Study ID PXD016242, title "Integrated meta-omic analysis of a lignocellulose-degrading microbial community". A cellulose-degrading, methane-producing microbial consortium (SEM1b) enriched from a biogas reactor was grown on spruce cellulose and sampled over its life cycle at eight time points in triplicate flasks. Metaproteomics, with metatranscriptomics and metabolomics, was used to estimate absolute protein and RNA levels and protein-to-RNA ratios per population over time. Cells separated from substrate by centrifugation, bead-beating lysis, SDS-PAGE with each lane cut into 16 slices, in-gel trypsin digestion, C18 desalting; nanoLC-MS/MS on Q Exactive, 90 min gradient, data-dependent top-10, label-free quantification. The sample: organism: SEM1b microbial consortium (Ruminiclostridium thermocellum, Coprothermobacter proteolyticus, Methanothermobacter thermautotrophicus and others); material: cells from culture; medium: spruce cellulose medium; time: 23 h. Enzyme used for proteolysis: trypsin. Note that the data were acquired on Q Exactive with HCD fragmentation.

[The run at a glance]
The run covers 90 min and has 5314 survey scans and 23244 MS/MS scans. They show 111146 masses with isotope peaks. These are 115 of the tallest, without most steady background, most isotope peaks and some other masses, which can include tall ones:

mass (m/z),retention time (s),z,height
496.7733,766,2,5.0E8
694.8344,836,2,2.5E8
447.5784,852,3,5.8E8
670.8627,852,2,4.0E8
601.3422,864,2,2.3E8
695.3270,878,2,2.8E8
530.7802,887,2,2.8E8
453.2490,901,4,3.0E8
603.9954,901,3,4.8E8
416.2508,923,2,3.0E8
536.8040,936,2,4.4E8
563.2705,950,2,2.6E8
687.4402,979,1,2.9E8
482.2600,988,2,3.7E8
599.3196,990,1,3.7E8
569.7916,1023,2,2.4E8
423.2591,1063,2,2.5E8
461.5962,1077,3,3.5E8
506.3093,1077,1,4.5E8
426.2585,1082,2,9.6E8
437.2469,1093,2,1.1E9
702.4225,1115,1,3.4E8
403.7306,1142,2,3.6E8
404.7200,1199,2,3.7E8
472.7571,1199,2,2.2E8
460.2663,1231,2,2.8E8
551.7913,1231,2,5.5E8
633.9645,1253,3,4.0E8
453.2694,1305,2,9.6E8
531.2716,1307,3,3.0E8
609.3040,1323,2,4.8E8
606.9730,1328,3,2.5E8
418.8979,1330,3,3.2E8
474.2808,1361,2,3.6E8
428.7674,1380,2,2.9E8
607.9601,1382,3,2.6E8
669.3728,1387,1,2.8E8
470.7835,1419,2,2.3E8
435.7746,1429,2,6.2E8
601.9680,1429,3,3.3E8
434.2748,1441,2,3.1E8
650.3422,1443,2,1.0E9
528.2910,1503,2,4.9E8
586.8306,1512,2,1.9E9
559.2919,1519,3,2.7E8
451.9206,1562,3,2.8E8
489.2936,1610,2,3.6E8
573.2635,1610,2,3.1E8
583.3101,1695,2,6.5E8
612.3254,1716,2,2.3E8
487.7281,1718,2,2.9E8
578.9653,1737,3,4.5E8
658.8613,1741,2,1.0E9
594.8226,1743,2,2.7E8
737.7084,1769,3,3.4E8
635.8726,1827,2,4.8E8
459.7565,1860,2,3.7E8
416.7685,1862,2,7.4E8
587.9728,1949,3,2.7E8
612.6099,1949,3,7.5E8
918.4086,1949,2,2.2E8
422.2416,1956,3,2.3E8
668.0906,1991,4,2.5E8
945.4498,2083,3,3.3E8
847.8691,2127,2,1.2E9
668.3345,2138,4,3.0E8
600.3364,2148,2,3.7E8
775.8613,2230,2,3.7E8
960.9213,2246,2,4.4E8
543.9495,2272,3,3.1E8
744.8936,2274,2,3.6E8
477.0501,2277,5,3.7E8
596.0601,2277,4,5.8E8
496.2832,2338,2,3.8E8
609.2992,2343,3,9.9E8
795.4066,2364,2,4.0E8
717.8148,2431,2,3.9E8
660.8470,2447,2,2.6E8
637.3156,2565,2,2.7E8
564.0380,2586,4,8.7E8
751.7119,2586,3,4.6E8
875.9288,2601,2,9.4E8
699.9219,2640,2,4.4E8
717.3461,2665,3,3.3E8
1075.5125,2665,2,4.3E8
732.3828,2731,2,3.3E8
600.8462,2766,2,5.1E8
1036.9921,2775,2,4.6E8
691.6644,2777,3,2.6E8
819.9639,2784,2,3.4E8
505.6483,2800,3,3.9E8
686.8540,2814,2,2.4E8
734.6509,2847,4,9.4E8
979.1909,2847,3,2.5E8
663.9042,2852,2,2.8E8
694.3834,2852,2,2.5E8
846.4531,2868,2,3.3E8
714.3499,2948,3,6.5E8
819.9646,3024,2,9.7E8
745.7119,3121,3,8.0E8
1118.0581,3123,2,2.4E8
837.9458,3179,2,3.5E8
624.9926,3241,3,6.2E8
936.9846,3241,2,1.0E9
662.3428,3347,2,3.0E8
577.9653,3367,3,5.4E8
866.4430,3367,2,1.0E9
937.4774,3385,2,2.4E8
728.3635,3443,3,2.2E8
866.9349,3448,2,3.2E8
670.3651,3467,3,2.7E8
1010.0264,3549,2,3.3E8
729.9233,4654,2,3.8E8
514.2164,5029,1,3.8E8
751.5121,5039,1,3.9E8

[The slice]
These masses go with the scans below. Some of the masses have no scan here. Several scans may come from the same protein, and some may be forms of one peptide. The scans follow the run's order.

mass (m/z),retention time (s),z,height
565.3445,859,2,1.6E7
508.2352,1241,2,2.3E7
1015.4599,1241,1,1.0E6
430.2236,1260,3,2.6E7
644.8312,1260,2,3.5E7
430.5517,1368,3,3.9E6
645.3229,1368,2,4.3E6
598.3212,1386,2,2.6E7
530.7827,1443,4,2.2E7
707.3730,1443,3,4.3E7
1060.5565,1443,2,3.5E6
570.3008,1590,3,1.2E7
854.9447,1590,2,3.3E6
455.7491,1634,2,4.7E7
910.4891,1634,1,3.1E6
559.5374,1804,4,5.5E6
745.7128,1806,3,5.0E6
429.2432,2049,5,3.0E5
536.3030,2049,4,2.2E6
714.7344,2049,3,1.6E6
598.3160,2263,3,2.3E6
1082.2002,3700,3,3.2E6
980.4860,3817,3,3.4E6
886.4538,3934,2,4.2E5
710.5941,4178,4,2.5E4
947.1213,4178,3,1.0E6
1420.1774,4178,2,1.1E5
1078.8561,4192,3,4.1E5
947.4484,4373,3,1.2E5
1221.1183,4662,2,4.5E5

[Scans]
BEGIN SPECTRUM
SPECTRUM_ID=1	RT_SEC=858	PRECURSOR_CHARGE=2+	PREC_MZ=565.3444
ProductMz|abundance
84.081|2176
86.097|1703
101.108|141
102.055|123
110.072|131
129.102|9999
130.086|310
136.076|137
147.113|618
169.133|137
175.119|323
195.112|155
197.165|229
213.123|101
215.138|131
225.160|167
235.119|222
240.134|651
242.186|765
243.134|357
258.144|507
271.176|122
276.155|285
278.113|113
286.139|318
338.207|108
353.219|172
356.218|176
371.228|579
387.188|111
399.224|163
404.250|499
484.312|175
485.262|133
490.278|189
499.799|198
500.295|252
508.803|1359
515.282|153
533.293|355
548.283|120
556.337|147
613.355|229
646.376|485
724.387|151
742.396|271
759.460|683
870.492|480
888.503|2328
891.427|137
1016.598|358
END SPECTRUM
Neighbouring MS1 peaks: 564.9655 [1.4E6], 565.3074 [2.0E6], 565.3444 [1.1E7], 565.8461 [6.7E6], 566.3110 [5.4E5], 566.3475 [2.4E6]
Peptide matches:
1) IKELLEKEK 0.99
Annotation:
mz,ion
84.081,immonium K-NH3
86.097,immonium L/I
101.108,immonium K
102.055,immonium E
129.102,y1-H2O
130.086,y1-NH3
147.113,y1
215.138,int(EL-CO)
225.160,b2-NH3
242.186,b2
243.134,int(EL)
258.144,y2-H2O
276.155,y2
338.207,int(ELL-H2O)
353.219,b3-H2O
356.218,int(ELL)
371.228,b3
387.188,int(EKE)
404.250,y3
484.312,b4
485.262,int(ELLE)
499.799,y8-H2O(2+)
508.803,y8(2+)
515.282,y4-H2O
533.293,y4
556.337,p-H2O(2+)
646.376,y5
759.460,y6
870.492,y7-H2O
888.503,y7
1016.598,y8

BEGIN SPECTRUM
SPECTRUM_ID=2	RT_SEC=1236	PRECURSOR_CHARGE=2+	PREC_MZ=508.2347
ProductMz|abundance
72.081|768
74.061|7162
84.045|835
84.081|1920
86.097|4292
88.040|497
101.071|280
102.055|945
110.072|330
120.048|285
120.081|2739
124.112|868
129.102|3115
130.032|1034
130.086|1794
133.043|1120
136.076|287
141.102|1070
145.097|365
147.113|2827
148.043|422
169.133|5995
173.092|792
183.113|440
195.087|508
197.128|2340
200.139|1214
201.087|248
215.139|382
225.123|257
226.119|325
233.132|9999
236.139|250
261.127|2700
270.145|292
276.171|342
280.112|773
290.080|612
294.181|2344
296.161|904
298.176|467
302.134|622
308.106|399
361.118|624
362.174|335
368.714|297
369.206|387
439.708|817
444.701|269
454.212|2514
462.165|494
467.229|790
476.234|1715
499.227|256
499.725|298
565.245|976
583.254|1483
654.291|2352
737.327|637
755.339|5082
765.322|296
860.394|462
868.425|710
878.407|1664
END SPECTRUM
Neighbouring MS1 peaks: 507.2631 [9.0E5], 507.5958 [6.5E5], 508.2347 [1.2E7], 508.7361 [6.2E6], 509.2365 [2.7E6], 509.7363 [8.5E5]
Peptide matches:
1) M[+15.9949]LTAEC[+57.0215]FK 0.99
Annotation:
mz,ion
74.061,immonium T
84.045,immonium E-H2O
84.081,immonium K-NH3
86.097,immonium L/I
102.055,immonium E
120.048,a1
120.081,immonium F
129.102,y1-H2O
130.086,y1-NH3
133.043,immonium C(cam)
145.097,int(TA-CO)
147.113,y1
173.092,int(TA)
197.128,b2-CH4SO
201.087,int(AE)
215.139,int(LT)
233.132,a2
261.127,b2
276.171,y2-H2O
280.112,int(C[+57.0215]F-CO)
290.080,int(EC[+57.0215])
294.181,y2
298.176,b3-CH4SO
302.134,int(TAE)
308.106,int(C[+57.0215]F)
361.118,int(AEC[+57.0215])
362.174,b3
454.212,y3
462.165,int(TAEC[+57.0215])
476.234,p-CH4SO(2+)
499.227,p-H2O(2+)
499.725,p-H2O(2+) iso1
565.245,y4-H2O
583.254,y4
654.291,y5
737.327,y6-H2O
755.339,y6
868.425,y7

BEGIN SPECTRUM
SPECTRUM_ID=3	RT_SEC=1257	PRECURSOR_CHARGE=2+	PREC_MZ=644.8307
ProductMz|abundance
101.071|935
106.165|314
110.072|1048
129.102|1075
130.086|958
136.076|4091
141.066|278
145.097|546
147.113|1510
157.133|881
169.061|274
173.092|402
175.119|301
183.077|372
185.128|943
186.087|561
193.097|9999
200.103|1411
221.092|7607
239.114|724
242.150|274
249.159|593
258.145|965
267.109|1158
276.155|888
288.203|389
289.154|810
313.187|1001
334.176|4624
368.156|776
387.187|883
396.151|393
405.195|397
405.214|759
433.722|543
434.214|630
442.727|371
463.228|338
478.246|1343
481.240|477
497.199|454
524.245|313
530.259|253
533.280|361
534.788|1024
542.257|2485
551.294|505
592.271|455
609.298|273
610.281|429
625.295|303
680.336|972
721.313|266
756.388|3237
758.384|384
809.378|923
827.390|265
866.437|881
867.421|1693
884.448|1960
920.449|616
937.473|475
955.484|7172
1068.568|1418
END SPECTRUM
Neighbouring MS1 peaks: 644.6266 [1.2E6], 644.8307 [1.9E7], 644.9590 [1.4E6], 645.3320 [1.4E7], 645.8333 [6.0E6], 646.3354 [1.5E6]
Peptide matches:
1) GYIAQLTHEEK 0.99
Annotation:
mz,ion
101.071,immonium Q
110.072,immonium H
129.102,y1-H2O
130.086,y1-NH3
136.076,immonium Y
147.113,y1
157.133,int(IA-CO)
185.128,int(IA)
193.097,a2
200.103,int(AQ)
221.092,b2
239.114,int(TH)
242.150,int(QL)
258.145,y2-H2O
267.109,int(HE)
276.155,y2
313.187,int(IAQ)
334.176,b3
368.156,int(THE)
387.187,y3-H2O
396.151,int(HEE)
405.195,y3
405.214,b4
478.246,y8(2+)
481.240,int(LTHE)
497.199,int(THEE)
524.245,y4-H2O
534.788,y9(2+)
542.257,y4
625.295,y5-H2O
756.388,y6
937.473,y8-H2O
955.484,y8
1068.568,y9

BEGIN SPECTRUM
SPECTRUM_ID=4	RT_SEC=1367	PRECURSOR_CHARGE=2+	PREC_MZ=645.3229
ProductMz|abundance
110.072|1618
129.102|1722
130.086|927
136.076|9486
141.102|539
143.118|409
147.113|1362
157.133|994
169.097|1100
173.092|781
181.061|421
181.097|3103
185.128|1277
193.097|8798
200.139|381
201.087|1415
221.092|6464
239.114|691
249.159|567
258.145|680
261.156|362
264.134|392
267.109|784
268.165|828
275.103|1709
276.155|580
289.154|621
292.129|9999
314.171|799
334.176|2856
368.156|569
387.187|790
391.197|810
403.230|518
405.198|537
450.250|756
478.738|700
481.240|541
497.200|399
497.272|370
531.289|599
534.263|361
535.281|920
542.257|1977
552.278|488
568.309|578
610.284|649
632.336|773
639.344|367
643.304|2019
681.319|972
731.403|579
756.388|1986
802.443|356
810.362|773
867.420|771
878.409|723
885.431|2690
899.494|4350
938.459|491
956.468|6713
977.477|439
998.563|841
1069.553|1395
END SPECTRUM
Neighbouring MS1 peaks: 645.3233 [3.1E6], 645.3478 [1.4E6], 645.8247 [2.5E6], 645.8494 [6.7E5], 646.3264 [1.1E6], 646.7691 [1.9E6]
Against scan 3, the neutral mass is about 0.98 Da heavier. The peaks in common include that scan's b2, b3, y1, y2, y3, y4 and y6. Shifted by that mass, divided by the ion's charge: scan 3's y8 to 956.468, y8(2+) to 478.738, y9 to 1069.553, y9(2+) to 535.281.
Peptide matches:
1) GYIAQ[+0.9840]LTHEEK 0.99
Annotation:
mz,ion
110.072,immonium H
129.102,y1-H2O
130.086,y1-NH3
136.076,immonium Y
147.113,y1
157.133,int(IA-CO)
173.092,int(AQ[+0.9840]-CO)
185.128,int(IA)
193.097,a2
201.087,int(AQ[+0.9840])
221.092,b2
239.114,int(TH)
258.145,y2-H2O
267.109,int(HE)
276.155,y2
314.171,int(IAQ[+0.9840])
334.176,b3
368.156,int(THE)
387.187,y3-H2O
405.198,y3
478.738,y8(2+)
481.240,int(Q[+0.9840]LTH)
497.200,int(THEE)
535.281,y9(2+)
542.257,y4
643.304,y5
756.388,y6
938.459,y8-H2O
956.468,y8
1069.553,y9

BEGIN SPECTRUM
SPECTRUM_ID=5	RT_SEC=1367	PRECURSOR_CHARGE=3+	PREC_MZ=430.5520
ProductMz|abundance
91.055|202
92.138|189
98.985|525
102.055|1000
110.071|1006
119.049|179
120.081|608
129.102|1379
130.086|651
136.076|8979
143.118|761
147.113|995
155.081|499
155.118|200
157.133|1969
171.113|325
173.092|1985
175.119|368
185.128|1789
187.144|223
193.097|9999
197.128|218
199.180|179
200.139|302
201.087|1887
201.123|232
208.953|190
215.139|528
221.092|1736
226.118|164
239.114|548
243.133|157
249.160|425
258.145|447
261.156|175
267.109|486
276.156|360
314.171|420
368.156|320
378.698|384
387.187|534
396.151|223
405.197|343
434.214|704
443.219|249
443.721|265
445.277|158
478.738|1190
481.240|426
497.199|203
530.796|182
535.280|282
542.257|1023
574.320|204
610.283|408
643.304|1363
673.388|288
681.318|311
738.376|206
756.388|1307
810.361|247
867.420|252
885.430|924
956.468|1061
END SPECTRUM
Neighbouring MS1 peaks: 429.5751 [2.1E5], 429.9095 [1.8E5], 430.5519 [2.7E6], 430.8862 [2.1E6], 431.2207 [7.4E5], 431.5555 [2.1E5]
Same neutral mass as scan 4, in a different charge state and at about the same time. The peaks in common include that scan's y2, y3, y4, y5, y6, y8, y8(2+) and y9(2+).
Peptide matches:
1) GYIAQ[+0.9840]LTHEEK 0.99
Annotation:
mz,ion
102.055,immonium E
110.071,immonium H
129.102,y1-H2O
130.086,y1-NH3
136.076,immonium Y
147.113,y1
157.133,int(IA-CO)
173.092,int(AQ[+0.9840]-CO)
185.128,int(IA)
187.144,int(LT-CO)
193.097,a2
197.128,int(LT-H2O)
201.087,int(AQ[+0.9840])
215.139,int(LT)
221.092,b2
239.114,int(TH)
243.133,int(Q[+0.9840]L)
258.145,y2-H2O
267.109,int(HE)
276.156,y2
314.171,int(IAQ[+0.9840])
368.156,int(THE)
378.698,y6(2+)
387.187,y3-H2O
396.151,int(HEE)
405.197,y3
478.738,y8(2+)
481.240,int(Q[+0.9840]LTH)
497.199,int(THEE)
535.280,y9(2+)
542.257,y4
643.304,y5
738.376,y6-H2O
756.388,y6
956.468,y8

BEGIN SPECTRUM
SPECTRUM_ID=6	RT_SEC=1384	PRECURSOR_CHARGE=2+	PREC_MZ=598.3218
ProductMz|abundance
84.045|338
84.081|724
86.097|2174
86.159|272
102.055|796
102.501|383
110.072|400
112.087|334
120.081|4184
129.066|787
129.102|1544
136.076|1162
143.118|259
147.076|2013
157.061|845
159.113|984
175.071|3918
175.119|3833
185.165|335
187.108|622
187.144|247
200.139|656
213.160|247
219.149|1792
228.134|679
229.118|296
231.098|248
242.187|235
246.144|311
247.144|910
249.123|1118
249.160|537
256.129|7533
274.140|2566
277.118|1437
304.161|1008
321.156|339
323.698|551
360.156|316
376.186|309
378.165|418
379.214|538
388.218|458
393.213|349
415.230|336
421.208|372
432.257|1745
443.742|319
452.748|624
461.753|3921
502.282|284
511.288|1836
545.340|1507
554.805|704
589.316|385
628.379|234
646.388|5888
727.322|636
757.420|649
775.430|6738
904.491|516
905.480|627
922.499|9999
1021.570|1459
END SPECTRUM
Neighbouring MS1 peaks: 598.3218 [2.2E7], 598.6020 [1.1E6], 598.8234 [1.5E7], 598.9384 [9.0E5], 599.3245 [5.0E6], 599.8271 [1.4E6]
Peptide matches:
1) SSVFETLKER 0.99
Annotation:
mz,ion
84.045,immonium E-H2O
84.081,immonium K-NH3
86.097,immonium L/I
102.055,immonium E
112.087,immonium R-NH3
120.081,immonium F
147.076,a2
157.061,b2-H2O
159.113,int(SV-CO)
175.071,b2
175.119,y1
187.108,int(SV)
219.149,int(VF-CO)
231.098,int(ET)
242.187,int(LK)
246.144,a3
247.144,int(VF)
249.123,int(FE-CO)
256.129,b3-H2O
274.140,b3
277.118,int(FE)
304.161,y2
323.698,y5(2+)
360.156,int(FET-H2O)
376.186,int(VFE)
378.165,int(FET)
379.214,y6-H2O(2+)
388.218,y6(2+)
393.213,a4
415.230,y3-NH3
421.208,b4
432.257,y3
452.748,y7-H2O(2+)
461.753,y7(2+)
502.282,y8-H2O(2+)
511.288,y8(2+)
545.340,y4
554.805,y9(2+)
589.316,p-H2O(2+)
628.379,y5-H2O
646.388,y5
757.420,y6-H2O
775.430,y6
904.491,y7-H2O
905.480,y7-NH3
922.499,y7
1021.570,y8

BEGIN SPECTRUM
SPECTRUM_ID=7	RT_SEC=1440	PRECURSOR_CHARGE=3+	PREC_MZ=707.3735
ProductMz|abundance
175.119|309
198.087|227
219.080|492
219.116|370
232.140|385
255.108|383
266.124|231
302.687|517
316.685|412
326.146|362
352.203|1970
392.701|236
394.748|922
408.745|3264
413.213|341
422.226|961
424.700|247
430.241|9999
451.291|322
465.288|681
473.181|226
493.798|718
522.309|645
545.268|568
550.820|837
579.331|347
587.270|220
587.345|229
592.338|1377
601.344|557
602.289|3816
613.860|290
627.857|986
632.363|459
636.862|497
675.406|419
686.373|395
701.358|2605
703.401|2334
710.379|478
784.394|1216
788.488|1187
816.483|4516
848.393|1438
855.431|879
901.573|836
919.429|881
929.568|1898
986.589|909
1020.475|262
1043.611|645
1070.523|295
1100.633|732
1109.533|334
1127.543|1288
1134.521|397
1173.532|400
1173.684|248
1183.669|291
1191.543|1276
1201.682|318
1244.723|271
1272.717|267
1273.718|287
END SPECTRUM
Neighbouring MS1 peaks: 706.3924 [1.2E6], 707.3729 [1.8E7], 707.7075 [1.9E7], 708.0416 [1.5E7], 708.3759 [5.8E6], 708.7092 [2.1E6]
Peptide matches:
1) AGHRPIALIGGGTAM[+15.9949]VGDPTGR 0.99
Annotation:
mz,ion
175.119,y1
219.080,int(AM[+15.9949])
232.140,y2
266.124,b3
316.685,b6(2+)
352.203,b7(2+)
392.701,y8-CH4SO(2+)
408.745,b8(2+)
413.213,y4-NH3
422.226,b4
424.700,y8(2+)
430.241,y4
465.288,b9(2+)
493.798,b10(2+)
522.309,b11(2+)
545.268,y5
550.820,b12(2+)
587.270,y13-H2O(2+)
592.338,b13-H2O(2+)
601.344,b13(2+)
602.289,y6
627.857,b14-H2O(2+)
632.363,b6
636.862,b14(2+)
675.406,a7
686.373,b7-NH3
701.358,y7
703.401,b7
710.379,b15(2+)
784.394,y8-CH4SO
788.488,a8
816.483,b8
848.393,y8
855.431,y9-CH4SO
901.573,a9
919.429,y9
929.568,b9
986.589,b10
1020.475,y10
1043.611,b11
1070.523,y12-CH4SO
1100.633,b12
1127.543,y13-CH4SO
1134.521,y12
1173.532,y13-H2O
1173.684,a13
1183.669,b13-H2O
1191.543,y13
1201.682,b13
1244.723,a14
1272.717,b14
1273.718,b14 iso1

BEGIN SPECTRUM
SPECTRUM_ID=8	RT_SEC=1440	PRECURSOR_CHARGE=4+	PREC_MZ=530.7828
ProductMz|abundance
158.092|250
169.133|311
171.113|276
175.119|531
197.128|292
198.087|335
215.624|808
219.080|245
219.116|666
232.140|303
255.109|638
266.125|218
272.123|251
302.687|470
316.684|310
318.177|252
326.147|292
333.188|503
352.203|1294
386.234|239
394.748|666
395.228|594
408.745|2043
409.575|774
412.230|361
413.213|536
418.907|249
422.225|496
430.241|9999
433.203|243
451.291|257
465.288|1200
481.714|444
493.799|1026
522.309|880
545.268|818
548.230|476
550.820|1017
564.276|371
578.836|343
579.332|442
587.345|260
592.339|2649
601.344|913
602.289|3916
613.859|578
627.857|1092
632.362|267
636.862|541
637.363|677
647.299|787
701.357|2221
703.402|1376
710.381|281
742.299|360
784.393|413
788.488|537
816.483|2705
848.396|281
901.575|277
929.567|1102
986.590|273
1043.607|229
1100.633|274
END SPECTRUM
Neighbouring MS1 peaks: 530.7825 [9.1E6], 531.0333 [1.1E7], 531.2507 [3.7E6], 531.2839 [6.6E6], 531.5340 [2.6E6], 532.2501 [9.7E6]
The same neutral mass as scan 7, in a different charge state and at about the same time. Recurring here: that scan's b15(2+), y1, y2, y4, y5, y6, y7 and y8.
Peptide matches:
1) AGHRPIALIGGGTAM[+15.9949]VGDPTGR 0.99
Annotation:
mz,ion
158.092,y1-NH3
171.113,int(IG)
175.119,y1
215.624,y4(2+)
219.080,int(AM[+15.9949])
232.140,y2
266.125,b3
272.123,int(VGD)
316.684,b6(2+)
333.188,y3
352.203,b7(2+)
408.745,b8(2+)
412.230,y4-H2O
413.213,y4-NH3
422.225,b4
430.241,y4
465.288,b9(2+)
493.799,b10(2+)
522.309,b11(2+)
545.268,y5
550.820,b12(2+)
592.339,b13-H2O(2+)
601.344,b13(2+)
602.289,y6
627.857,b14-H2O(2+)
632.362,b6
636.862,b14(2+)
637.363,b14(2+) iso1
701.357,y7
703.402,b7
710.381,b15(2+)
784.393,y8-CH4SO
788.488,a8
816.483,b8
848.396,y8
901.575,a9
929.567,b9
986.590,b10
1043.607,b11
1100.633,b12

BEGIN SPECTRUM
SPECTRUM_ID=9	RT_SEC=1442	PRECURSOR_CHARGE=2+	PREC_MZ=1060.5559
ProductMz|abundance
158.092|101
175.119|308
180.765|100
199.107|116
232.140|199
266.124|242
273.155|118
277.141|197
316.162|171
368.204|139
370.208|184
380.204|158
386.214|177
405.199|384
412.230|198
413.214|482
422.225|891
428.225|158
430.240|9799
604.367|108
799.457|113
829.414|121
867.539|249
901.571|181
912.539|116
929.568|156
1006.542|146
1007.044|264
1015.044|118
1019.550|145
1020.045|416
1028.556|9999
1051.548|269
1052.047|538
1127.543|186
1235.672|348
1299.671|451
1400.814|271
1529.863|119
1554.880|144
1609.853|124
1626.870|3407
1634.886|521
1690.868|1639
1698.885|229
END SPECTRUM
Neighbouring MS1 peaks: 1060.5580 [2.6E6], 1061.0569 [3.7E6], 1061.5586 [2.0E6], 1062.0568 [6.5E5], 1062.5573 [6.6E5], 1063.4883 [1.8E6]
The same neutral mass as scan 7, in a different charge state and at about the same time. Recurring here: that scan's b3, b4, b9, y1, y2 and y4.
Peptide matches:
1) AGHRPIALIGGGTAM[+15.9949]VGDPTGR 0.90
Annotation:
mz,ion
158.092,y1-NH3
175.119,y1
199.107,int(PT)
232.140,y2
266.124,b3
316.162,y3-NH3
405.199,b4-NH3
412.230,y4-H2O
413.214,y4-NH3
422.225,b4
430.240,y4
799.457,b8-NH3
901.571,a9
912.539,b9-NH3
929.568,b9
1028.556,p-CH4SO(2+)
1051.548,p-H2O(2+)
1052.047,p-NH3(2+)
1127.543,y13-CH4SO
1626.870,b18-CH4SO
1634.886,y18-CH4SO
1690.868,b18
1698.885,y18

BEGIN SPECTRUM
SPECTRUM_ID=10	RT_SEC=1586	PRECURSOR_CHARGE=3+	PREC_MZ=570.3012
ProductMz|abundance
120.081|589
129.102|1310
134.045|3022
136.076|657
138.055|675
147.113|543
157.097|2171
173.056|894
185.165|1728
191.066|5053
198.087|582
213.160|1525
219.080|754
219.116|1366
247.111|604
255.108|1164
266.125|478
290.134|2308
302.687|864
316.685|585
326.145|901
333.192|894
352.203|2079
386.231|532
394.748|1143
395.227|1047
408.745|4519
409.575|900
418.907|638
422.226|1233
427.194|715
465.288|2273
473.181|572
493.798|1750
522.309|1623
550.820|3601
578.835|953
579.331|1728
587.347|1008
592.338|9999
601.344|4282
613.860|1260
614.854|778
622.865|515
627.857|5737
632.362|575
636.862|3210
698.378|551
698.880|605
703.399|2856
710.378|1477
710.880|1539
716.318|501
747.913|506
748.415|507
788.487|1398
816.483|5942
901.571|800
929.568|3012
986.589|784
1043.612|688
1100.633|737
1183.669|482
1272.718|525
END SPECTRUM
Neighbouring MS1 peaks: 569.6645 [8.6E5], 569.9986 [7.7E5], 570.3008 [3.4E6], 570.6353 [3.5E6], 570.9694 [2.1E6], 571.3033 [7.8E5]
Compared with scan 9, the neutral mass is about 411.22 Da lighter. Shared peaks include scan 9's b3, b4 and b9.
Peptide matches:
1) AGHRPIALIGGGTAM[+15.9949]VGD 0.99
Annotation:
mz,ion
129.102,int(VG-CO)
134.045,y1
157.097,int(VG)
173.056,y2-H2O
191.066,y2
219.080,int(AM[+15.9949])
219.116,int(M[+15.9949]V-CO)
247.111,int(M[+15.9949]V)
266.125,b3
290.134,y3
316.685,b6(2+)
352.203,b7(2+)
408.745,b8(2+)
422.226,b4
465.288,b9(2+)
493.798,b10(2+)
522.309,b11(2+)
550.820,b12(2+)
592.338,b13-H2O(2+)
601.344,b13(2+)
627.857,b14-H2O(2+)
632.362,b6
636.862,b14(2+)
703.399,b7
710.378,b15(2+)
710.880,b15(2+) iso1
716.318,y9-CH4SO
788.487,a8
816.483,b8
901.571,a9
929.568,b9
986.589,b10
1043.612,b11
1100.633,b12
1183.669,b13-H2O
1272.718,b14

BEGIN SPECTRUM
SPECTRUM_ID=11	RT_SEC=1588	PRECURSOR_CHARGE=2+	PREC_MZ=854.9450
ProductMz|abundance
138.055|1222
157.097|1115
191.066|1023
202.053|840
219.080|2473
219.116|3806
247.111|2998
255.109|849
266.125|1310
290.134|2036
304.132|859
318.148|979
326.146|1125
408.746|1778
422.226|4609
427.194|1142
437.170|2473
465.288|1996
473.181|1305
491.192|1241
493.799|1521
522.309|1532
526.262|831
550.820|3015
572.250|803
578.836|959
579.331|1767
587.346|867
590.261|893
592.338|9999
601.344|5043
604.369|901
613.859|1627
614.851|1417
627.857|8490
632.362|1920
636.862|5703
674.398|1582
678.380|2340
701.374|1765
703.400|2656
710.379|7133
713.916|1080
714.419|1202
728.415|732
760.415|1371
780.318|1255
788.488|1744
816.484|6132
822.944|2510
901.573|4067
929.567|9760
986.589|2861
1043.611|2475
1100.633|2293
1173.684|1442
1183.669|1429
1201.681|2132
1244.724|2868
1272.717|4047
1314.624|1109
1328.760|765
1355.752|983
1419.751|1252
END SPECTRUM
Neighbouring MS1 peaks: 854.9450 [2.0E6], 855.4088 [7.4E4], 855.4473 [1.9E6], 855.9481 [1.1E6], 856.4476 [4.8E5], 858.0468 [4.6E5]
Same neutral mass as scan 10, at another charge and at about the same time. Recurring here: scan 10's b12, b12(2+), b13(2+), b14, b14(2+), b15(2+), y2 and y3.
Peptide matches:
1) AGHRPIALIGGGTAM[+15.9949]VGD 0.99
Annotation:
mz,ion
157.097,int(VG)
191.066,y2
219.080,int(AM[+15.9949])
219.116,int(M[+15.9949]V-CO)
247.111,int(M[+15.9949]V)
266.125,b3
290.134,y3
304.132,int(M[+15.9949]VG)
318.148,int(AM[+15.9949]V)
422.226,b4
437.170,y4
465.288,b9(2+)
493.799,b10(2+)
522.309,b11(2+)
550.820,b12(2+)
592.338,b13-H2O(2+)
601.344,b13(2+)
604.369,a6
627.857,b14-H2O(2+)
632.362,b6
636.862,b14(2+)
701.374,b15-H2O(2+)
703.400,b7
710.379,b15(2+)
780.318,y9
788.488,a8
816.484,b8
822.944,p-CH4SO(2+)
901.573,a9
929.567,b9
986.589,b10
1043.611,b11
1100.633,b12
1173.684,a13
1183.669,b13-H2O
1201.681,b13
1244.724,a14
1272.717,b14
1355.752,b15-CH4SO
1419.751,b15

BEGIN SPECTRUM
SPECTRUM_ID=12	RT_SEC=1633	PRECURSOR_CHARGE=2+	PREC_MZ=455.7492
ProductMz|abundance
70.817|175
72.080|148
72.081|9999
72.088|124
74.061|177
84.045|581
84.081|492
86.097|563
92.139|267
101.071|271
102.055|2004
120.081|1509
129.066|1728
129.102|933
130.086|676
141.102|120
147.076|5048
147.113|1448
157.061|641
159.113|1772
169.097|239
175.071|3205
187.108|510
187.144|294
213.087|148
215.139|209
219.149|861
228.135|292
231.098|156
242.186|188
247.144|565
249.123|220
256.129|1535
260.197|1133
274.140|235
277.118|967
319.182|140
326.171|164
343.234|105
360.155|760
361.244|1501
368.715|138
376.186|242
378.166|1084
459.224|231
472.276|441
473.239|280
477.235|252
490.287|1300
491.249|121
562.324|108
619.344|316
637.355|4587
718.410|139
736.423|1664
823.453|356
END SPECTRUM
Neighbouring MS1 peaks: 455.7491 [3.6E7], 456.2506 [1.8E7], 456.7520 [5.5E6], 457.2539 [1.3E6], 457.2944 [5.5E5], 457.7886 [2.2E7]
Against scan 6, the neutral mass is about 285.15 Da lighter. Recurring here: that scan's b2 and b3. Moved by the same mass: scan 6's y3 to 147.113 (y1 here), y4 to 260.197 (y2 here), y5 to 361.244 (y3 here), y6 to 490.287 (y4 here), y7 to 637.355 (y5 here).
Peptide matches:
1) SSVFETLK 0.99
Annotation:
mz,ion
72.081,immonium V
74.061,immonium T
84.045,immonium E-H2O
84.081,immonium K-NH3
86.097,immonium L/I
102.055,immonium E
120.081,immonium F
129.102,y1-H2O
130.086,y1-NH3
147.076,a2
147.113,y1
157.061,b2-H2O
159.113,int(SV-CO)
169.097,int(SV-H2O)
175.071,b2
187.108,int(SV)
187.144,int(TL-CO)
213.087,int(ET-H2O)
215.139,int(TL)
219.149,int(VF-CO)
231.098,int(ET)
242.186,y2-H2O
247.144,int(VF)
249.123,int(FE-CO)
256.129,b3-H2O
260.197,y2
274.140,b3
277.118,int(FE)
319.182,y5(2+)
343.234,y3-H2O
360.155,int(FET-H2O)
361.244,y3
368.715,y6(2+)
376.186,int(VFE)
378.166,int(FET)
472.276,y4-H2O
477.235,int(VFET)
490.287,y4
491.249,int(FETL)
619.344,y5-H2O
637.355,y5
718.410,y6-H2O
736.423,y6
823.453,y7

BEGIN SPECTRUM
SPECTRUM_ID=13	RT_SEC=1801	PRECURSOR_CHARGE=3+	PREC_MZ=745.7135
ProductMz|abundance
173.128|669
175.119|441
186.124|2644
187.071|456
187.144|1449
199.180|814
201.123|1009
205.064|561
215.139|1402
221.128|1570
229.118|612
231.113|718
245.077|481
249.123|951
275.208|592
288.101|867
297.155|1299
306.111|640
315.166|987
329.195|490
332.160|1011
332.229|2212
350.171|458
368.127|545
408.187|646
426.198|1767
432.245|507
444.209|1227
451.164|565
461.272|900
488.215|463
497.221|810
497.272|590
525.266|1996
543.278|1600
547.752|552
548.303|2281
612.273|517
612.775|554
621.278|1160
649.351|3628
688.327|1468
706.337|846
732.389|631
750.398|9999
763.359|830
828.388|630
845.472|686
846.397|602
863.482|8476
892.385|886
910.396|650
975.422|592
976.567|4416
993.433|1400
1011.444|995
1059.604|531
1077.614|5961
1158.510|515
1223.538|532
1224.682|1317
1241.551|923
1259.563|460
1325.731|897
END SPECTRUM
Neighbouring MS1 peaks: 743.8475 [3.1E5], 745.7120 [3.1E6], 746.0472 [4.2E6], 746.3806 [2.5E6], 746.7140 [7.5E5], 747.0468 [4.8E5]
Peptide matches:
1) EGKEVYGM[+15.9949]TFTLLTTSEGKK 0.99
Annotation:
mz,ion
186.124,int(GK)
187.071,b2
187.144,int(TL-CO)
201.123,int(EV-CO)
205.064,int(GM[+15.9949])
215.139,int(TL)
221.128,int(TF-CO)
229.118,int(EV)
231.113,int(TF-H2O)
249.123,int(TF)
275.208,y2
288.101,int(GM[+15.9949]T-H2O)
297.155,b3-H2O
306.111,int(GM[+15.9949]T)
315.166,b3
332.160,int(TFT-H2O)
332.229,y3
350.171,int(TFT)
368.127,int(YGM[+15.9949])
426.198,b4-H2O
432.245,y8(2+)
444.209,b4
461.272,y4
497.221,b9-H2O(2+)
525.266,b5-H2O
543.278,b5
548.303,y5
621.278,b11-H2O(2+)
649.351,y6
688.327,b6-H2O
706.337,b6
732.389,y7-H2O
750.398,y7
763.359,b7
845.472,y8-H2O
846.397,b8-CH4SO
863.482,y8
892.385,b8-H2O
910.396,b8
976.567,y9
993.433,b9-H2O
1011.444,b9
1059.604,y10-H2O
1077.614,y10
1158.510,b10
1224.682,y11
1241.551,b11-H2O
1259.563,b11
1325.731,y12

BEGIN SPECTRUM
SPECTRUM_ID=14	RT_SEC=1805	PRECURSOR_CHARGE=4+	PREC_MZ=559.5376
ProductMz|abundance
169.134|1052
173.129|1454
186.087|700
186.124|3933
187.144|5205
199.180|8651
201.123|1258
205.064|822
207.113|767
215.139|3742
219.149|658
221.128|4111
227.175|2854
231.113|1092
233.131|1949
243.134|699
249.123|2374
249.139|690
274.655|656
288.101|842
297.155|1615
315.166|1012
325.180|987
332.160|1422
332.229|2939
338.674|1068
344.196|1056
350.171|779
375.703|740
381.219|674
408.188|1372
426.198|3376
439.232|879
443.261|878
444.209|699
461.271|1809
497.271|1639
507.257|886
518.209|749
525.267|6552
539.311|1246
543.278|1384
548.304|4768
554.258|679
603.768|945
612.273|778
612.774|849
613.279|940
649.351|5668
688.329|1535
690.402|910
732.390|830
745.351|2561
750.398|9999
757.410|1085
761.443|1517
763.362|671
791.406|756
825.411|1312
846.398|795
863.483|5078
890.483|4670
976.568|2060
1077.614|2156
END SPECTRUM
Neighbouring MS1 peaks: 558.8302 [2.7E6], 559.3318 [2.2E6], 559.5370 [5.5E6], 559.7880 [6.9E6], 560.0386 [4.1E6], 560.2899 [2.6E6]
Same neutral mass as scan 13, at another charge and at about the same time. The peaks in common include scan 13's y3, y4, y5, y6, y7, y8, y9 and y10.
Peptide matches:
1) EGKEVYGM[+15.9949]TFTLLTTSEGKK 0.99
Annotation:
mz,ion
186.124,int(GK)
187.144,int(TL-CO)
199.180,int(LL-CO)
205.064,int(GM[+15.9949])
215.139,int(TL)
221.128,int(TF-CO)
227.175,int(LL)
231.113,int(TF-H2O)
249.123,int(TF)
274.655,y5(2+)
297.155,b3-H2O
315.166,b3
325.180,y6(2+)
332.160,int(TFT-H2O)
332.229,y3
350.171,int(TFT)
375.703,y7(2+)
426.198,b4-H2O
443.261,y4-H2O
444.209,b4
461.271,y4
525.267,b5-H2O
539.311,y10(2+)
543.278,b5
548.304,y5
649.351,y6
688.329,b6-H2O
732.390,y7-H2O
745.351,b7-H2O
750.398,y7
763.362,b7
846.398,b8-CH4SO
863.483,y8
976.568,y9
1077.614,y10

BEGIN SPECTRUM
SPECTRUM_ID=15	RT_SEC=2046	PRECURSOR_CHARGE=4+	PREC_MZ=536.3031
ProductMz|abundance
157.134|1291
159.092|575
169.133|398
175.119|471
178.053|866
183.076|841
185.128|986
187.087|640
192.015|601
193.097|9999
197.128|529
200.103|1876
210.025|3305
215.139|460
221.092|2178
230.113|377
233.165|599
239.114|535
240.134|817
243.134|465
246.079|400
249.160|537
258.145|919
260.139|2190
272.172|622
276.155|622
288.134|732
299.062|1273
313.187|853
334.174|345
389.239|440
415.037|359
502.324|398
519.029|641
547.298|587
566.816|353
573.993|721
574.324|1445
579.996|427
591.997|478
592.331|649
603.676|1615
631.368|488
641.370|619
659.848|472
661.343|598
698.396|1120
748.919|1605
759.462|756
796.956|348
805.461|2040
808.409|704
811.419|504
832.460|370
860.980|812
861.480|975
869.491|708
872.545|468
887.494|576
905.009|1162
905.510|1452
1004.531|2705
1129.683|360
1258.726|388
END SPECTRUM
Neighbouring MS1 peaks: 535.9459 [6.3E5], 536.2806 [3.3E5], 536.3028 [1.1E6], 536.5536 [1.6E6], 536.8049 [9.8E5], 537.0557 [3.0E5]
Relative to scan 3, this peptide measures about 853.54 Da heavier. Recurring here: scan 3's b2, b3 and y2. Moved by the same mass, divided by the ion's charge: that scan's y3 to 1258.726 (y10 here), y8(2+) to 905.009 (y15(2+) here).
Peptide matches:
1) GYIAQLTHEEKIKELLEK 0.99
Annotation:
mz,ion
157.134,int(IA-CO)
185.128,int(IA)
193.097,a2
197.128,int(LT-H2O)
200.103,int(AQ)
215.139,int(LT)
221.092,b2
239.114,int(TH)
243.134,int(EL)
258.145,y2-H2O
276.155,y2
313.187,int(IAQ)
334.174,b3
389.239,y3
502.324,y4
579.996,y14(3+)
603.676,y15(3+)
631.368,y5
641.370,y16(3+)
698.396,y11(2+)
748.919,y12(2+)
759.462,y6
796.956,y13-NH3(2+)
805.461,y13(2+)
860.980,y14-NH3(2+)
861.480,y14-NH3(2+) iso1
869.491,y14(2+)
872.545,y7
905.009,y15(2+)
905.510,y15(2+) iso1
1129.683,y9
1258.726,y10

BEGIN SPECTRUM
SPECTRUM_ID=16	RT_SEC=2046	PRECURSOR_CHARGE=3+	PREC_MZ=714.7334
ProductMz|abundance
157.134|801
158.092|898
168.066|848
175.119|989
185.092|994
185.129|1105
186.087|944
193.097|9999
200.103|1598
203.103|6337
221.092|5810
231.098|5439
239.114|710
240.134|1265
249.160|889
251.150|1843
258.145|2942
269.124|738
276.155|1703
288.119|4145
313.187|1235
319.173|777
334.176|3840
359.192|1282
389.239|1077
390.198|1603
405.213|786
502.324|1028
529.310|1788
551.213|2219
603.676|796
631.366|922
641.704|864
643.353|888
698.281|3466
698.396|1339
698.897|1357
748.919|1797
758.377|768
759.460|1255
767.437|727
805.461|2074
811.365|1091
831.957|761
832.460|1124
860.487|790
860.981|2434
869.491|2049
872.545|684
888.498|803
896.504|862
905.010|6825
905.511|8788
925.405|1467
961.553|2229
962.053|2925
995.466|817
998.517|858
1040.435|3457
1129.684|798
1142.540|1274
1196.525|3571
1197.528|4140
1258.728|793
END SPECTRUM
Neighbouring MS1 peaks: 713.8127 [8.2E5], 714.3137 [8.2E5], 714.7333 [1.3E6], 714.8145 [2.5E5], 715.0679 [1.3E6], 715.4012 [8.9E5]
The same neutral mass as scan 15, at another charge and at about the same time. The peaks in common include scan 15's y9, y10, y11(2+), y12(2+), y13(2+), y14(2+), y15(2+) and y15(3+).
Peptide matches:
1) GYIAQLTHEEKIKELLEK 0.99
Annotation:
mz,ion
157.134,int(IA-CO)
185.129,int(IA)
193.097,a2
200.103,int(AQ)
221.092,b2
239.114,int(TH)
258.145,y2-H2O
276.155,y2
313.187,int(IAQ)
334.176,b3
389.239,y3
405.213,b4
502.324,y4
603.676,y15(3+)
631.366,y5
698.396,y11(2+)
698.897,y11(2+) iso1
748.919,y12(2+)
759.460,y6
805.461,y13(2+)
860.487,y14-H2O(2+)
860.981,y14-NH3(2+)
869.491,y14(2+)
872.545,y7
896.504,y15-NH3(2+)
905.010,y15(2+)
905.511,y15(2+) iso1
961.553,y16(2+)
962.053,y16(2+) iso1
1129.684,y9
1142.540,b10
1258.728,y10

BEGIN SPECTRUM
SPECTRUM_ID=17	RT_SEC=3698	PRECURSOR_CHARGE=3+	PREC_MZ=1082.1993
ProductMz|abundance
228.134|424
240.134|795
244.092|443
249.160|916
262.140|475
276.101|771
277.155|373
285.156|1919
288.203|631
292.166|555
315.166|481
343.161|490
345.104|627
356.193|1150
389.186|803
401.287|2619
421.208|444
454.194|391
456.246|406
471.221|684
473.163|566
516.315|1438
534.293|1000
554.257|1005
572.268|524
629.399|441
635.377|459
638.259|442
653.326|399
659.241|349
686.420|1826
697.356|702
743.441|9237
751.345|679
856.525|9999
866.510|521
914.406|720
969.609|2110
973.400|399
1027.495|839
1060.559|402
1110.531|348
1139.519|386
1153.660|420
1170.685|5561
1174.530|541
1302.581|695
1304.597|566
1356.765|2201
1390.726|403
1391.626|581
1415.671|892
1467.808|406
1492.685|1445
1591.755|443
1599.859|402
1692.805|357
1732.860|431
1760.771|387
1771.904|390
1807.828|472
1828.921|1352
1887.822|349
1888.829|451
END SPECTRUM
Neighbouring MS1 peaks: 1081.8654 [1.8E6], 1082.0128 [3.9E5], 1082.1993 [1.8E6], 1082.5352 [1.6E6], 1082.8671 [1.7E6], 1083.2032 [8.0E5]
Peptide matches:
1) LYKEYGC[+57.0215]IM[+15.9949]QLGGDDQWSNILGGIDLIR via the M+1 peak 0.99
Annotation:
mz,ion
228.134,int(NI)
244.092,int(DQ)
249.160,a2
276.101,int(M[+15.9949]Q)
277.155,b2
288.203,y2
292.166,int(YK)
315.166,int(SNI)
343.161,int(LGGD)
345.104,int(GGDD)
356.193,int(QLGG)
389.186,int(IM[+15.9949]Q)
401.287,y3
421.208,int(YKE)
516.315,y4
534.293,b4
629.399,y5
686.420,y6
697.356,b5
743.441,y7
856.525,y8
914.406,b7
969.609,y9
1027.495,b8
1110.531,b9-CH4SO
1153.660,y11-NH3
1170.685,y11
1174.530,b9
1302.581,b10
1356.765,y12
1415.671,b11
1467.808,y13-NH3
1599.859,y14
1771.904,y16
1828.921,y17
1887.822,b16
1888.829,b16 iso1

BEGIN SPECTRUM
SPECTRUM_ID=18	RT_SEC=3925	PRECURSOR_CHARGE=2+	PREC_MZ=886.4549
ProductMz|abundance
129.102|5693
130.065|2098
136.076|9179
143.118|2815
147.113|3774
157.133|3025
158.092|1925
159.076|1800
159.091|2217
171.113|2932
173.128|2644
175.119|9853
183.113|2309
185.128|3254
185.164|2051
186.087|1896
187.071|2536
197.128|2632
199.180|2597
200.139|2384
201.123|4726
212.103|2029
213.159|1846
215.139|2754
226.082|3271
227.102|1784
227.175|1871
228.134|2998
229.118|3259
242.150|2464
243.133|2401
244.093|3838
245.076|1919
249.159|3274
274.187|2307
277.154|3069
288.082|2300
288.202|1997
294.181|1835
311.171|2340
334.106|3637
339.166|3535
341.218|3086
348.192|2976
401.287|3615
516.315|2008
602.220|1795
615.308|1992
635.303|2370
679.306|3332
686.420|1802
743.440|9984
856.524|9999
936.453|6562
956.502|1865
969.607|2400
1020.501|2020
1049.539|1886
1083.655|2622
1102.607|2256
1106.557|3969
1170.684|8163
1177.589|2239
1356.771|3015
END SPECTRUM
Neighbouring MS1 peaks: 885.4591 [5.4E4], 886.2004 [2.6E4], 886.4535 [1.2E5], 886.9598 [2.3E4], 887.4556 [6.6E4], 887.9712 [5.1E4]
Peptide matches:
1) GDDQWSNILGGIDLIR 0.99
Annotation:
mz,ion
158.092,y1-NH3
159.091,immonium W
175.119,y1
228.134,int(LGG)
288.082,b3
288.202,y2
341.218,int(NIL)
401.287,y3
516.315,y4
602.220,b5
686.420,y6
743.440,y7
856.524,y8
969.607,y9
1083.655,y10
1170.684,y11
1356.771,y12

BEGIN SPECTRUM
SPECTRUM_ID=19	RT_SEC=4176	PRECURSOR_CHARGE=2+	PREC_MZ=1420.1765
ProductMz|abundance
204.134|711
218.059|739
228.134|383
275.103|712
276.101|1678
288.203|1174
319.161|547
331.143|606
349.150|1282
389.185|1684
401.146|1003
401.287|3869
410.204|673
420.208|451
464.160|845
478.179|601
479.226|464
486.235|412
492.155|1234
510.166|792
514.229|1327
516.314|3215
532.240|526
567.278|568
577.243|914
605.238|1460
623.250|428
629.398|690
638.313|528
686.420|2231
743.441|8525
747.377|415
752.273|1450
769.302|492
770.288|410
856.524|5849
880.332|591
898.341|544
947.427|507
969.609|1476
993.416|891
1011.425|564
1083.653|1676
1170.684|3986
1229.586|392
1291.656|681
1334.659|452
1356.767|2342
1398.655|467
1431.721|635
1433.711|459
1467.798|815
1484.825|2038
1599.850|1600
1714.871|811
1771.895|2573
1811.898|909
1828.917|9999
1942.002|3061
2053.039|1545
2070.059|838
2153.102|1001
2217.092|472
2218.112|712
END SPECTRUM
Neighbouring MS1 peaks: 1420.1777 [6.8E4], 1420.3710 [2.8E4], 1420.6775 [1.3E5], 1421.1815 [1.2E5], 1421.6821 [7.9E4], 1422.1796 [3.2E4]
Against scan 18, the neutral mass is about 1067.44 Da heavier. Shared peaks include scan 18's y4, y6, y7, y8, y9, y10, y11 and y12.
Peptide matches:
1) EYGC[+57.0215]IM[+15.9949]QLGGDDQWSNILGGIDLIR 0.99
Annotation:
mz,ion
218.059,int(GC[+57.0215])
228.134,int(NI)
275.103,b2-H2O
276.101,int(M[+15.9949]Q)
288.203,y2
331.143,int(GC[+57.0215]I)
389.185,int(IM[+15.9949]Q)
401.287,y3
478.179,int(GC[+57.0215]IM[+15.9949])
492.155,b4-H2O
510.166,b4
516.314,y4
605.238,b5-H2O
623.250,b5
629.398,y5
686.420,y6
743.441,y7
752.273,b6-H2O
770.288,b6
856.524,y8
880.332,b7-H2O
898.341,b7
947.427,b8-CH4SO
969.609,y9
993.416,b8-H2O
1011.425,b8
1083.653,y10
1170.684,y11
1356.767,y12
1467.798,y13-NH3
1484.825,y13
1599.850,y14
1714.871,y15
1771.895,y16
1811.898,y17-NH3
1828.917,y17
1942.002,y18
2053.039,y19-NH3
2070.059,y19
2153.102,y20-CH4SO
2217.092,y20
2218.112,y20 iso1

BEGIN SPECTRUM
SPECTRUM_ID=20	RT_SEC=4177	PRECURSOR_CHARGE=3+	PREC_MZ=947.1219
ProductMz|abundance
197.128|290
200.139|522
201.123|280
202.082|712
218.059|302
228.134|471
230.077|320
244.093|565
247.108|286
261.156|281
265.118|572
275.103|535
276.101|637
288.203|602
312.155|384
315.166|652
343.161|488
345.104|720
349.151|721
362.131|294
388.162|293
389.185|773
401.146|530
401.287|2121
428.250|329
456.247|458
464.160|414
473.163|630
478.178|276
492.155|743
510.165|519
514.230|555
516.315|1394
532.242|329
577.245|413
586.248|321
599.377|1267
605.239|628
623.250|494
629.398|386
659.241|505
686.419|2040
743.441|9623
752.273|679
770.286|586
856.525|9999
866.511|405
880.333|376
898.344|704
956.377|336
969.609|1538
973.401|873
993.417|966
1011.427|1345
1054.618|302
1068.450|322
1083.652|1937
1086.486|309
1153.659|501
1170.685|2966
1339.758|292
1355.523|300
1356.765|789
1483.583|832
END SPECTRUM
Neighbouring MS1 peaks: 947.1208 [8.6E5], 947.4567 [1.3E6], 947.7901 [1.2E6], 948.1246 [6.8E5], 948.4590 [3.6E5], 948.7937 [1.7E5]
Same neutral mass as scan 19, in a different charge state and at about the same time. The peaks in common include that scan's y5, y6, y7, y8, y9, y10, y11 and y12.
Peptide matches:
1) EYGC[+57.0215]IM[+15.9949]QLGGDDQWSNILGGIDLIR 0.99
Annotation:
mz,ion
200.139,int(NI-CO)
202.082,int(SN)
218.059,int(GC[+57.0215])
228.134,int(NI)
230.077,int(GGD)
244.093,int(DQ)
265.118,a2
275.103,b2-H2O
276.101,int(M[+15.9949]Q)
288.203,y2
315.166,int(SNI)
343.161,int(LGGD)
345.104,int(GGDD)
388.162,int(WSN)
389.185,int(IM[+15.9949]Q)
401.287,y3
428.250,int(SNIL)
478.178,int(GC[+57.0215]IM[+15.9949])
492.155,b4-H2O
510.165,b4
516.315,y4
605.239,b5-H2O
623.250,b5
629.398,y5
686.419,y6
743.441,y7
752.273,b6-H2O
770.286,b6
856.525,y8
880.333,b7-H2O
898.344,b7
969.609,y9
993.417,b8-H2O
1011.427,b8
1068.450,b9
1083.652,y10
1153.659,y11-NH3
1170.685,y11
1355.523,b12
1356.765,y12
1483.583,b13

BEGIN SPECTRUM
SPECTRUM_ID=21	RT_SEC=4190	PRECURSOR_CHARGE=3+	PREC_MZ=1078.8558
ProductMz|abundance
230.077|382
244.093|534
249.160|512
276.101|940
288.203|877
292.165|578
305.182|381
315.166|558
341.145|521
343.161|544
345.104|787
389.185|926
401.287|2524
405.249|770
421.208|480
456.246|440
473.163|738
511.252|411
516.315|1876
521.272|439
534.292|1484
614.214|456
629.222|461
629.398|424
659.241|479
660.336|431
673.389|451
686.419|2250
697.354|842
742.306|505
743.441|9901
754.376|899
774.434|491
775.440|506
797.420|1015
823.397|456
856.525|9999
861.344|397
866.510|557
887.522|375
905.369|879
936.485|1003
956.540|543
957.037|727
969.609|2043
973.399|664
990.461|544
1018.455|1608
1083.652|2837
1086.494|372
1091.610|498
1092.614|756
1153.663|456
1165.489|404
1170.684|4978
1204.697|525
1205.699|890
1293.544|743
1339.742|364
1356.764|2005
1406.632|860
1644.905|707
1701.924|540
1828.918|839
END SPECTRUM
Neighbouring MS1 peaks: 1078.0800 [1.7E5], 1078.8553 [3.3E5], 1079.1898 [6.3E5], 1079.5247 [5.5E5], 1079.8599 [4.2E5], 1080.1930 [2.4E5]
Compared with scan 20, the neutral mass is about 395.20 Da heavier. Shared peaks include scan 20's y5, y6, y7, y8, y9, y10, y11 and y12. Shifted by that mass: scan 20's b4 to 905.369 (b7 here), b5 to 1018.455 (b8 here), b6 to 1165.489 (b9 here), b7 to 1293.544 (b10 here), b8 to 1406.632 (b11 here).
Peptide matches:
1) LYKEYGC[+47.9847]IM[+15.9949]QLGGDDQWSNILGGIDLIR 0.90
Annotation:
mz,ion
230.077,int(GGD)
244.093,int(DQ)
249.160,a2
276.101,int(M[+15.9949]Q)
288.203,y2
292.165,int(YK)
315.166,int(SNI)
343.161,int(LGGD)
345.104,int(GGDD)
389.185,int(IM[+15.9949]Q)
401.287,y3
405.249,b3
421.208,int(YKE)
516.315,y4
534.292,b4
629.398,y5
686.419,y6
697.354,b5
743.441,y7
754.376,b6
856.525,y8
905.369,b7
969.609,y9
990.461,a8
1018.455,b8
1083.652,y10
1153.663,y11-NH3
1165.489,b9
1170.684,y11
1293.544,b10
1339.742,y12-NH3
1356.764,y12
1406.632,b11
1828.918,y17

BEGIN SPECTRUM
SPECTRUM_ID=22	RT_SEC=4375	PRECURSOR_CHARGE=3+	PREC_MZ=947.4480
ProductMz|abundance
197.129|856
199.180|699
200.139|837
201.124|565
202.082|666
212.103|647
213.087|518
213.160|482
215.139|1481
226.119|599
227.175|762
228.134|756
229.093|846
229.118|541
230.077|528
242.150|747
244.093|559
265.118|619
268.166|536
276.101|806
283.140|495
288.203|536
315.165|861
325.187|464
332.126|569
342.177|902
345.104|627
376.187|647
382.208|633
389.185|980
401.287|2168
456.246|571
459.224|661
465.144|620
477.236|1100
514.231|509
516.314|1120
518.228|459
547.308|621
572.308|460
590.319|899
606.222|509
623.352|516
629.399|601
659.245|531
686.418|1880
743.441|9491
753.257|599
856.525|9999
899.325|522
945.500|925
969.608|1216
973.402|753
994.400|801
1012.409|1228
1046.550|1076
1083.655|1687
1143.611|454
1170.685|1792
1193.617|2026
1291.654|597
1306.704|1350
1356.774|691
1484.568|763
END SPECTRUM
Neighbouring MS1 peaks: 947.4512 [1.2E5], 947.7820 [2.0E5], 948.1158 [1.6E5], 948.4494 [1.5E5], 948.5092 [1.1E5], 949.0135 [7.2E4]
Against scan 20, the neutral mass is about 0.98 Da heavier. Shared peaks include that scan's y5, y6, y7, y8, y9, y10, y11 and y12. Moved by the same mass: scan 20's b7 to 899.325, b8 to 1012.409, b13 to 1484.568.
Peptide matches:
1) EYGC[+57.0215]IM[+15.9949]Q[+0.9840]LGGDDQWSNILGGIDLIR 0.60
2) other 0.40
Annotation:
mz,ion
199.180,int(IL-CO)
200.139,int(NI-CO)
201.124,int(ID-CO)
202.082,int(SN)
227.175,int(IL)
228.134,int(NI)
229.118,int(ID)
230.077,int(GGD)
244.093,int(DQ)
265.118,a2
288.203,y2
315.165,int(SNI)
332.126,b3-H2O
345.104,int(GGDD)
401.287,y3
516.314,y4
629.399,y5
686.418,y6
743.441,y7
856.525,y8
899.325,b7
969.608,y9
994.400,b8-H2O
1012.409,b8
1083.655,y10
1170.685,y11
1356.774,y12
1484.568,b13

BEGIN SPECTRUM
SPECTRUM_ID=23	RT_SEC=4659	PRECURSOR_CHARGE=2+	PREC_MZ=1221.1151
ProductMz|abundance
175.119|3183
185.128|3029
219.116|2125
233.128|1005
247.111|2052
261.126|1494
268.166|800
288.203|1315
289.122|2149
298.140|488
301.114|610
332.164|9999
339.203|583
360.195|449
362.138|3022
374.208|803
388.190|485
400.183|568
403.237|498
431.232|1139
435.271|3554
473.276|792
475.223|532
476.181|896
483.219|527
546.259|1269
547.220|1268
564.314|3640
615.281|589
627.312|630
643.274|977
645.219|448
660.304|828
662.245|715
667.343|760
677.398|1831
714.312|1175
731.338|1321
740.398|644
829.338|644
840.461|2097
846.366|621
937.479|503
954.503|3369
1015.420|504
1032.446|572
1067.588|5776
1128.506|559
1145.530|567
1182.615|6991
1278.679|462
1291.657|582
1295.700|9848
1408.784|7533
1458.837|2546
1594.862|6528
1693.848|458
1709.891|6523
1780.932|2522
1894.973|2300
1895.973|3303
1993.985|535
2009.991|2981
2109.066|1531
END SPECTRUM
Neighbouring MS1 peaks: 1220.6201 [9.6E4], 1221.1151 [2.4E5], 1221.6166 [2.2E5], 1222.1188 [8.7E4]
Peptide matches:
1) AIM[+15.9949]VDNADWLLDLNYIEFLR via the M+1 peak 0.99
Annotation:
mz,ion
175.119,y1
185.128,b2
219.116,int(M[+15.9949]V-CO)
247.111,int(M[+15.9949]V)
261.126,int(IM[+15.9949])
268.166,b3-CH4SO
288.203,y2
301.114,int(DNA)
332.164,b3
360.195,int(IM[+15.9949]V)
362.138,int(M[+15.9949]VD)
400.183,int(VDNA)
403.237,a4
431.232,b4
435.271,y3
475.223,int(IM[+15.9949]VD)
476.181,int(M[+15.9949]VDN)
546.259,b5
564.314,y4
643.274,b6-NH3
660.304,b6
667.343,b7-CH4SO
677.398,y5
714.312,b7-NH3
731.338,b7
829.338,b8-NH3
840.461,y6
846.366,b8
937.479,y7-NH3
954.503,y7
1015.420,b9-NH3
1032.446,b9
1067.588,y8
1128.506,b10-NH3
1145.530,b10
1182.615,y9
1278.679,y10-NH3
1295.700,y10
1408.784,y11
1594.862,y12
1709.891,y13
1780.932,y14
1894.973,y15
1895.973,y15 iso1
2009.991,y16
2109.066,y17

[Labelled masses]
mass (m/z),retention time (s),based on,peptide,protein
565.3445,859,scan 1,IKELLEKEK,tyrS
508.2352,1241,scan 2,M[+15.9949]LTAEC[+57.0215]FK,tyrS
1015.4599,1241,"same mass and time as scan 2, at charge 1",M[+15.9949]LTAEC[+57.0215]FK,tyrS
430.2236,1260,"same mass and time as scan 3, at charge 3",GYIAQLTHEEK,tyrS
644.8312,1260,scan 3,GYIAQLTHEEK,tyrS
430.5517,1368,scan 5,GYIAQ[+0.9840]LTHEEK,tyrS
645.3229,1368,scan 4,GYIAQ[+0.9840]LTHEEK,tyrS
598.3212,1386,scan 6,SSVFETLKER,tyrS
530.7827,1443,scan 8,AGHRPIALIGGGTAM[+15.9949]VGDPTGR,tyrS
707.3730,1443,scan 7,AGHRPIALIGGGTAM[+15.9949]VGDPTGR,tyrS
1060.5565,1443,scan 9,AGHRPIALIGGGTAM[+15.9949]VGDPTGR,tyrS
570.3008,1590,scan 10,AGHRPIALIGGGTAM[+15.9949]VGD,tyrS
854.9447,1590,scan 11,AGHRPIALIGGGTAM[+15.9949]VGD,tyrS
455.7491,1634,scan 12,SSVFETLK,tyrS
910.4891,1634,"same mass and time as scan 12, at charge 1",SSVFETLK,tyrS
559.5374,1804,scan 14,EGKEVYGM[+15.9949]TFTLLTTSEGKK,tyrS
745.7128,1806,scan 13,EGKEVYGM[+15.9949]TFTLLTTSEGKK,tyrS
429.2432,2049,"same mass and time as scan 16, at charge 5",GYIAQLTHEEKIKELLEK,tyrS
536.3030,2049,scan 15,GYIAQLTHEEKIKELLEK,tyrS
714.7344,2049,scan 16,GYIAQLTHEEKIKELLEK,tyrS
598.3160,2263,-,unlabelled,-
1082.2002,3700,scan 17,LYKEYGC[+57.0215]IM[+15.9949]QLGGDDQWSNILGGIDLIR via the M+1 peak,tyrS
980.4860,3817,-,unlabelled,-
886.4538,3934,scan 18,GDDQWSNILGGIDLIR,tyrS
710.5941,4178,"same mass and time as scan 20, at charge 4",EYGC[+57.0215]IM[+15.9949]QLGGDDQWSNILGGIDLIR,tyrS
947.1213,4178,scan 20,EYGC[+57.0215]IM[+15.9949]QLGGDDQWSNILGGIDLIR,tyrS
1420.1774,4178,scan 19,EYGC[+57.0215]IM[+15.9949]QLGGDDQWSNILGGIDLIR,tyrS
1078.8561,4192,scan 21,LYKEYGC[+47.9847]IM[+15.9949]QLGGDDQWSNILGGIDLIR,tyrS
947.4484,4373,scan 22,EYGC[+57.0215]IM[+15.9949]Q[+0.9840]LGGDDQWSNILGGIDLIR (uncertain),"tyrS, if the peptide is right"
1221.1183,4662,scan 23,AIM[+15.9949]VDNADWLLDLNYIEFLR via the M+1 peak,tyrS

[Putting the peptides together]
- Scans 1, 2, 3, 4, 5, 6, 7, 8, 9, 10, 11, 12, 13, 14, 15, 16, 17, 18, 19, 20, 21 and 23: 13 peptides of Tyrosine--tRNA ligase (tyrS, A3DDC9, Acetivibrio thermocellus). These scans cover residues 2-31, 62-83, 117-136, 147-154, 179-206 and 209-228 of its 408 residues. Scan 22 may belong here too.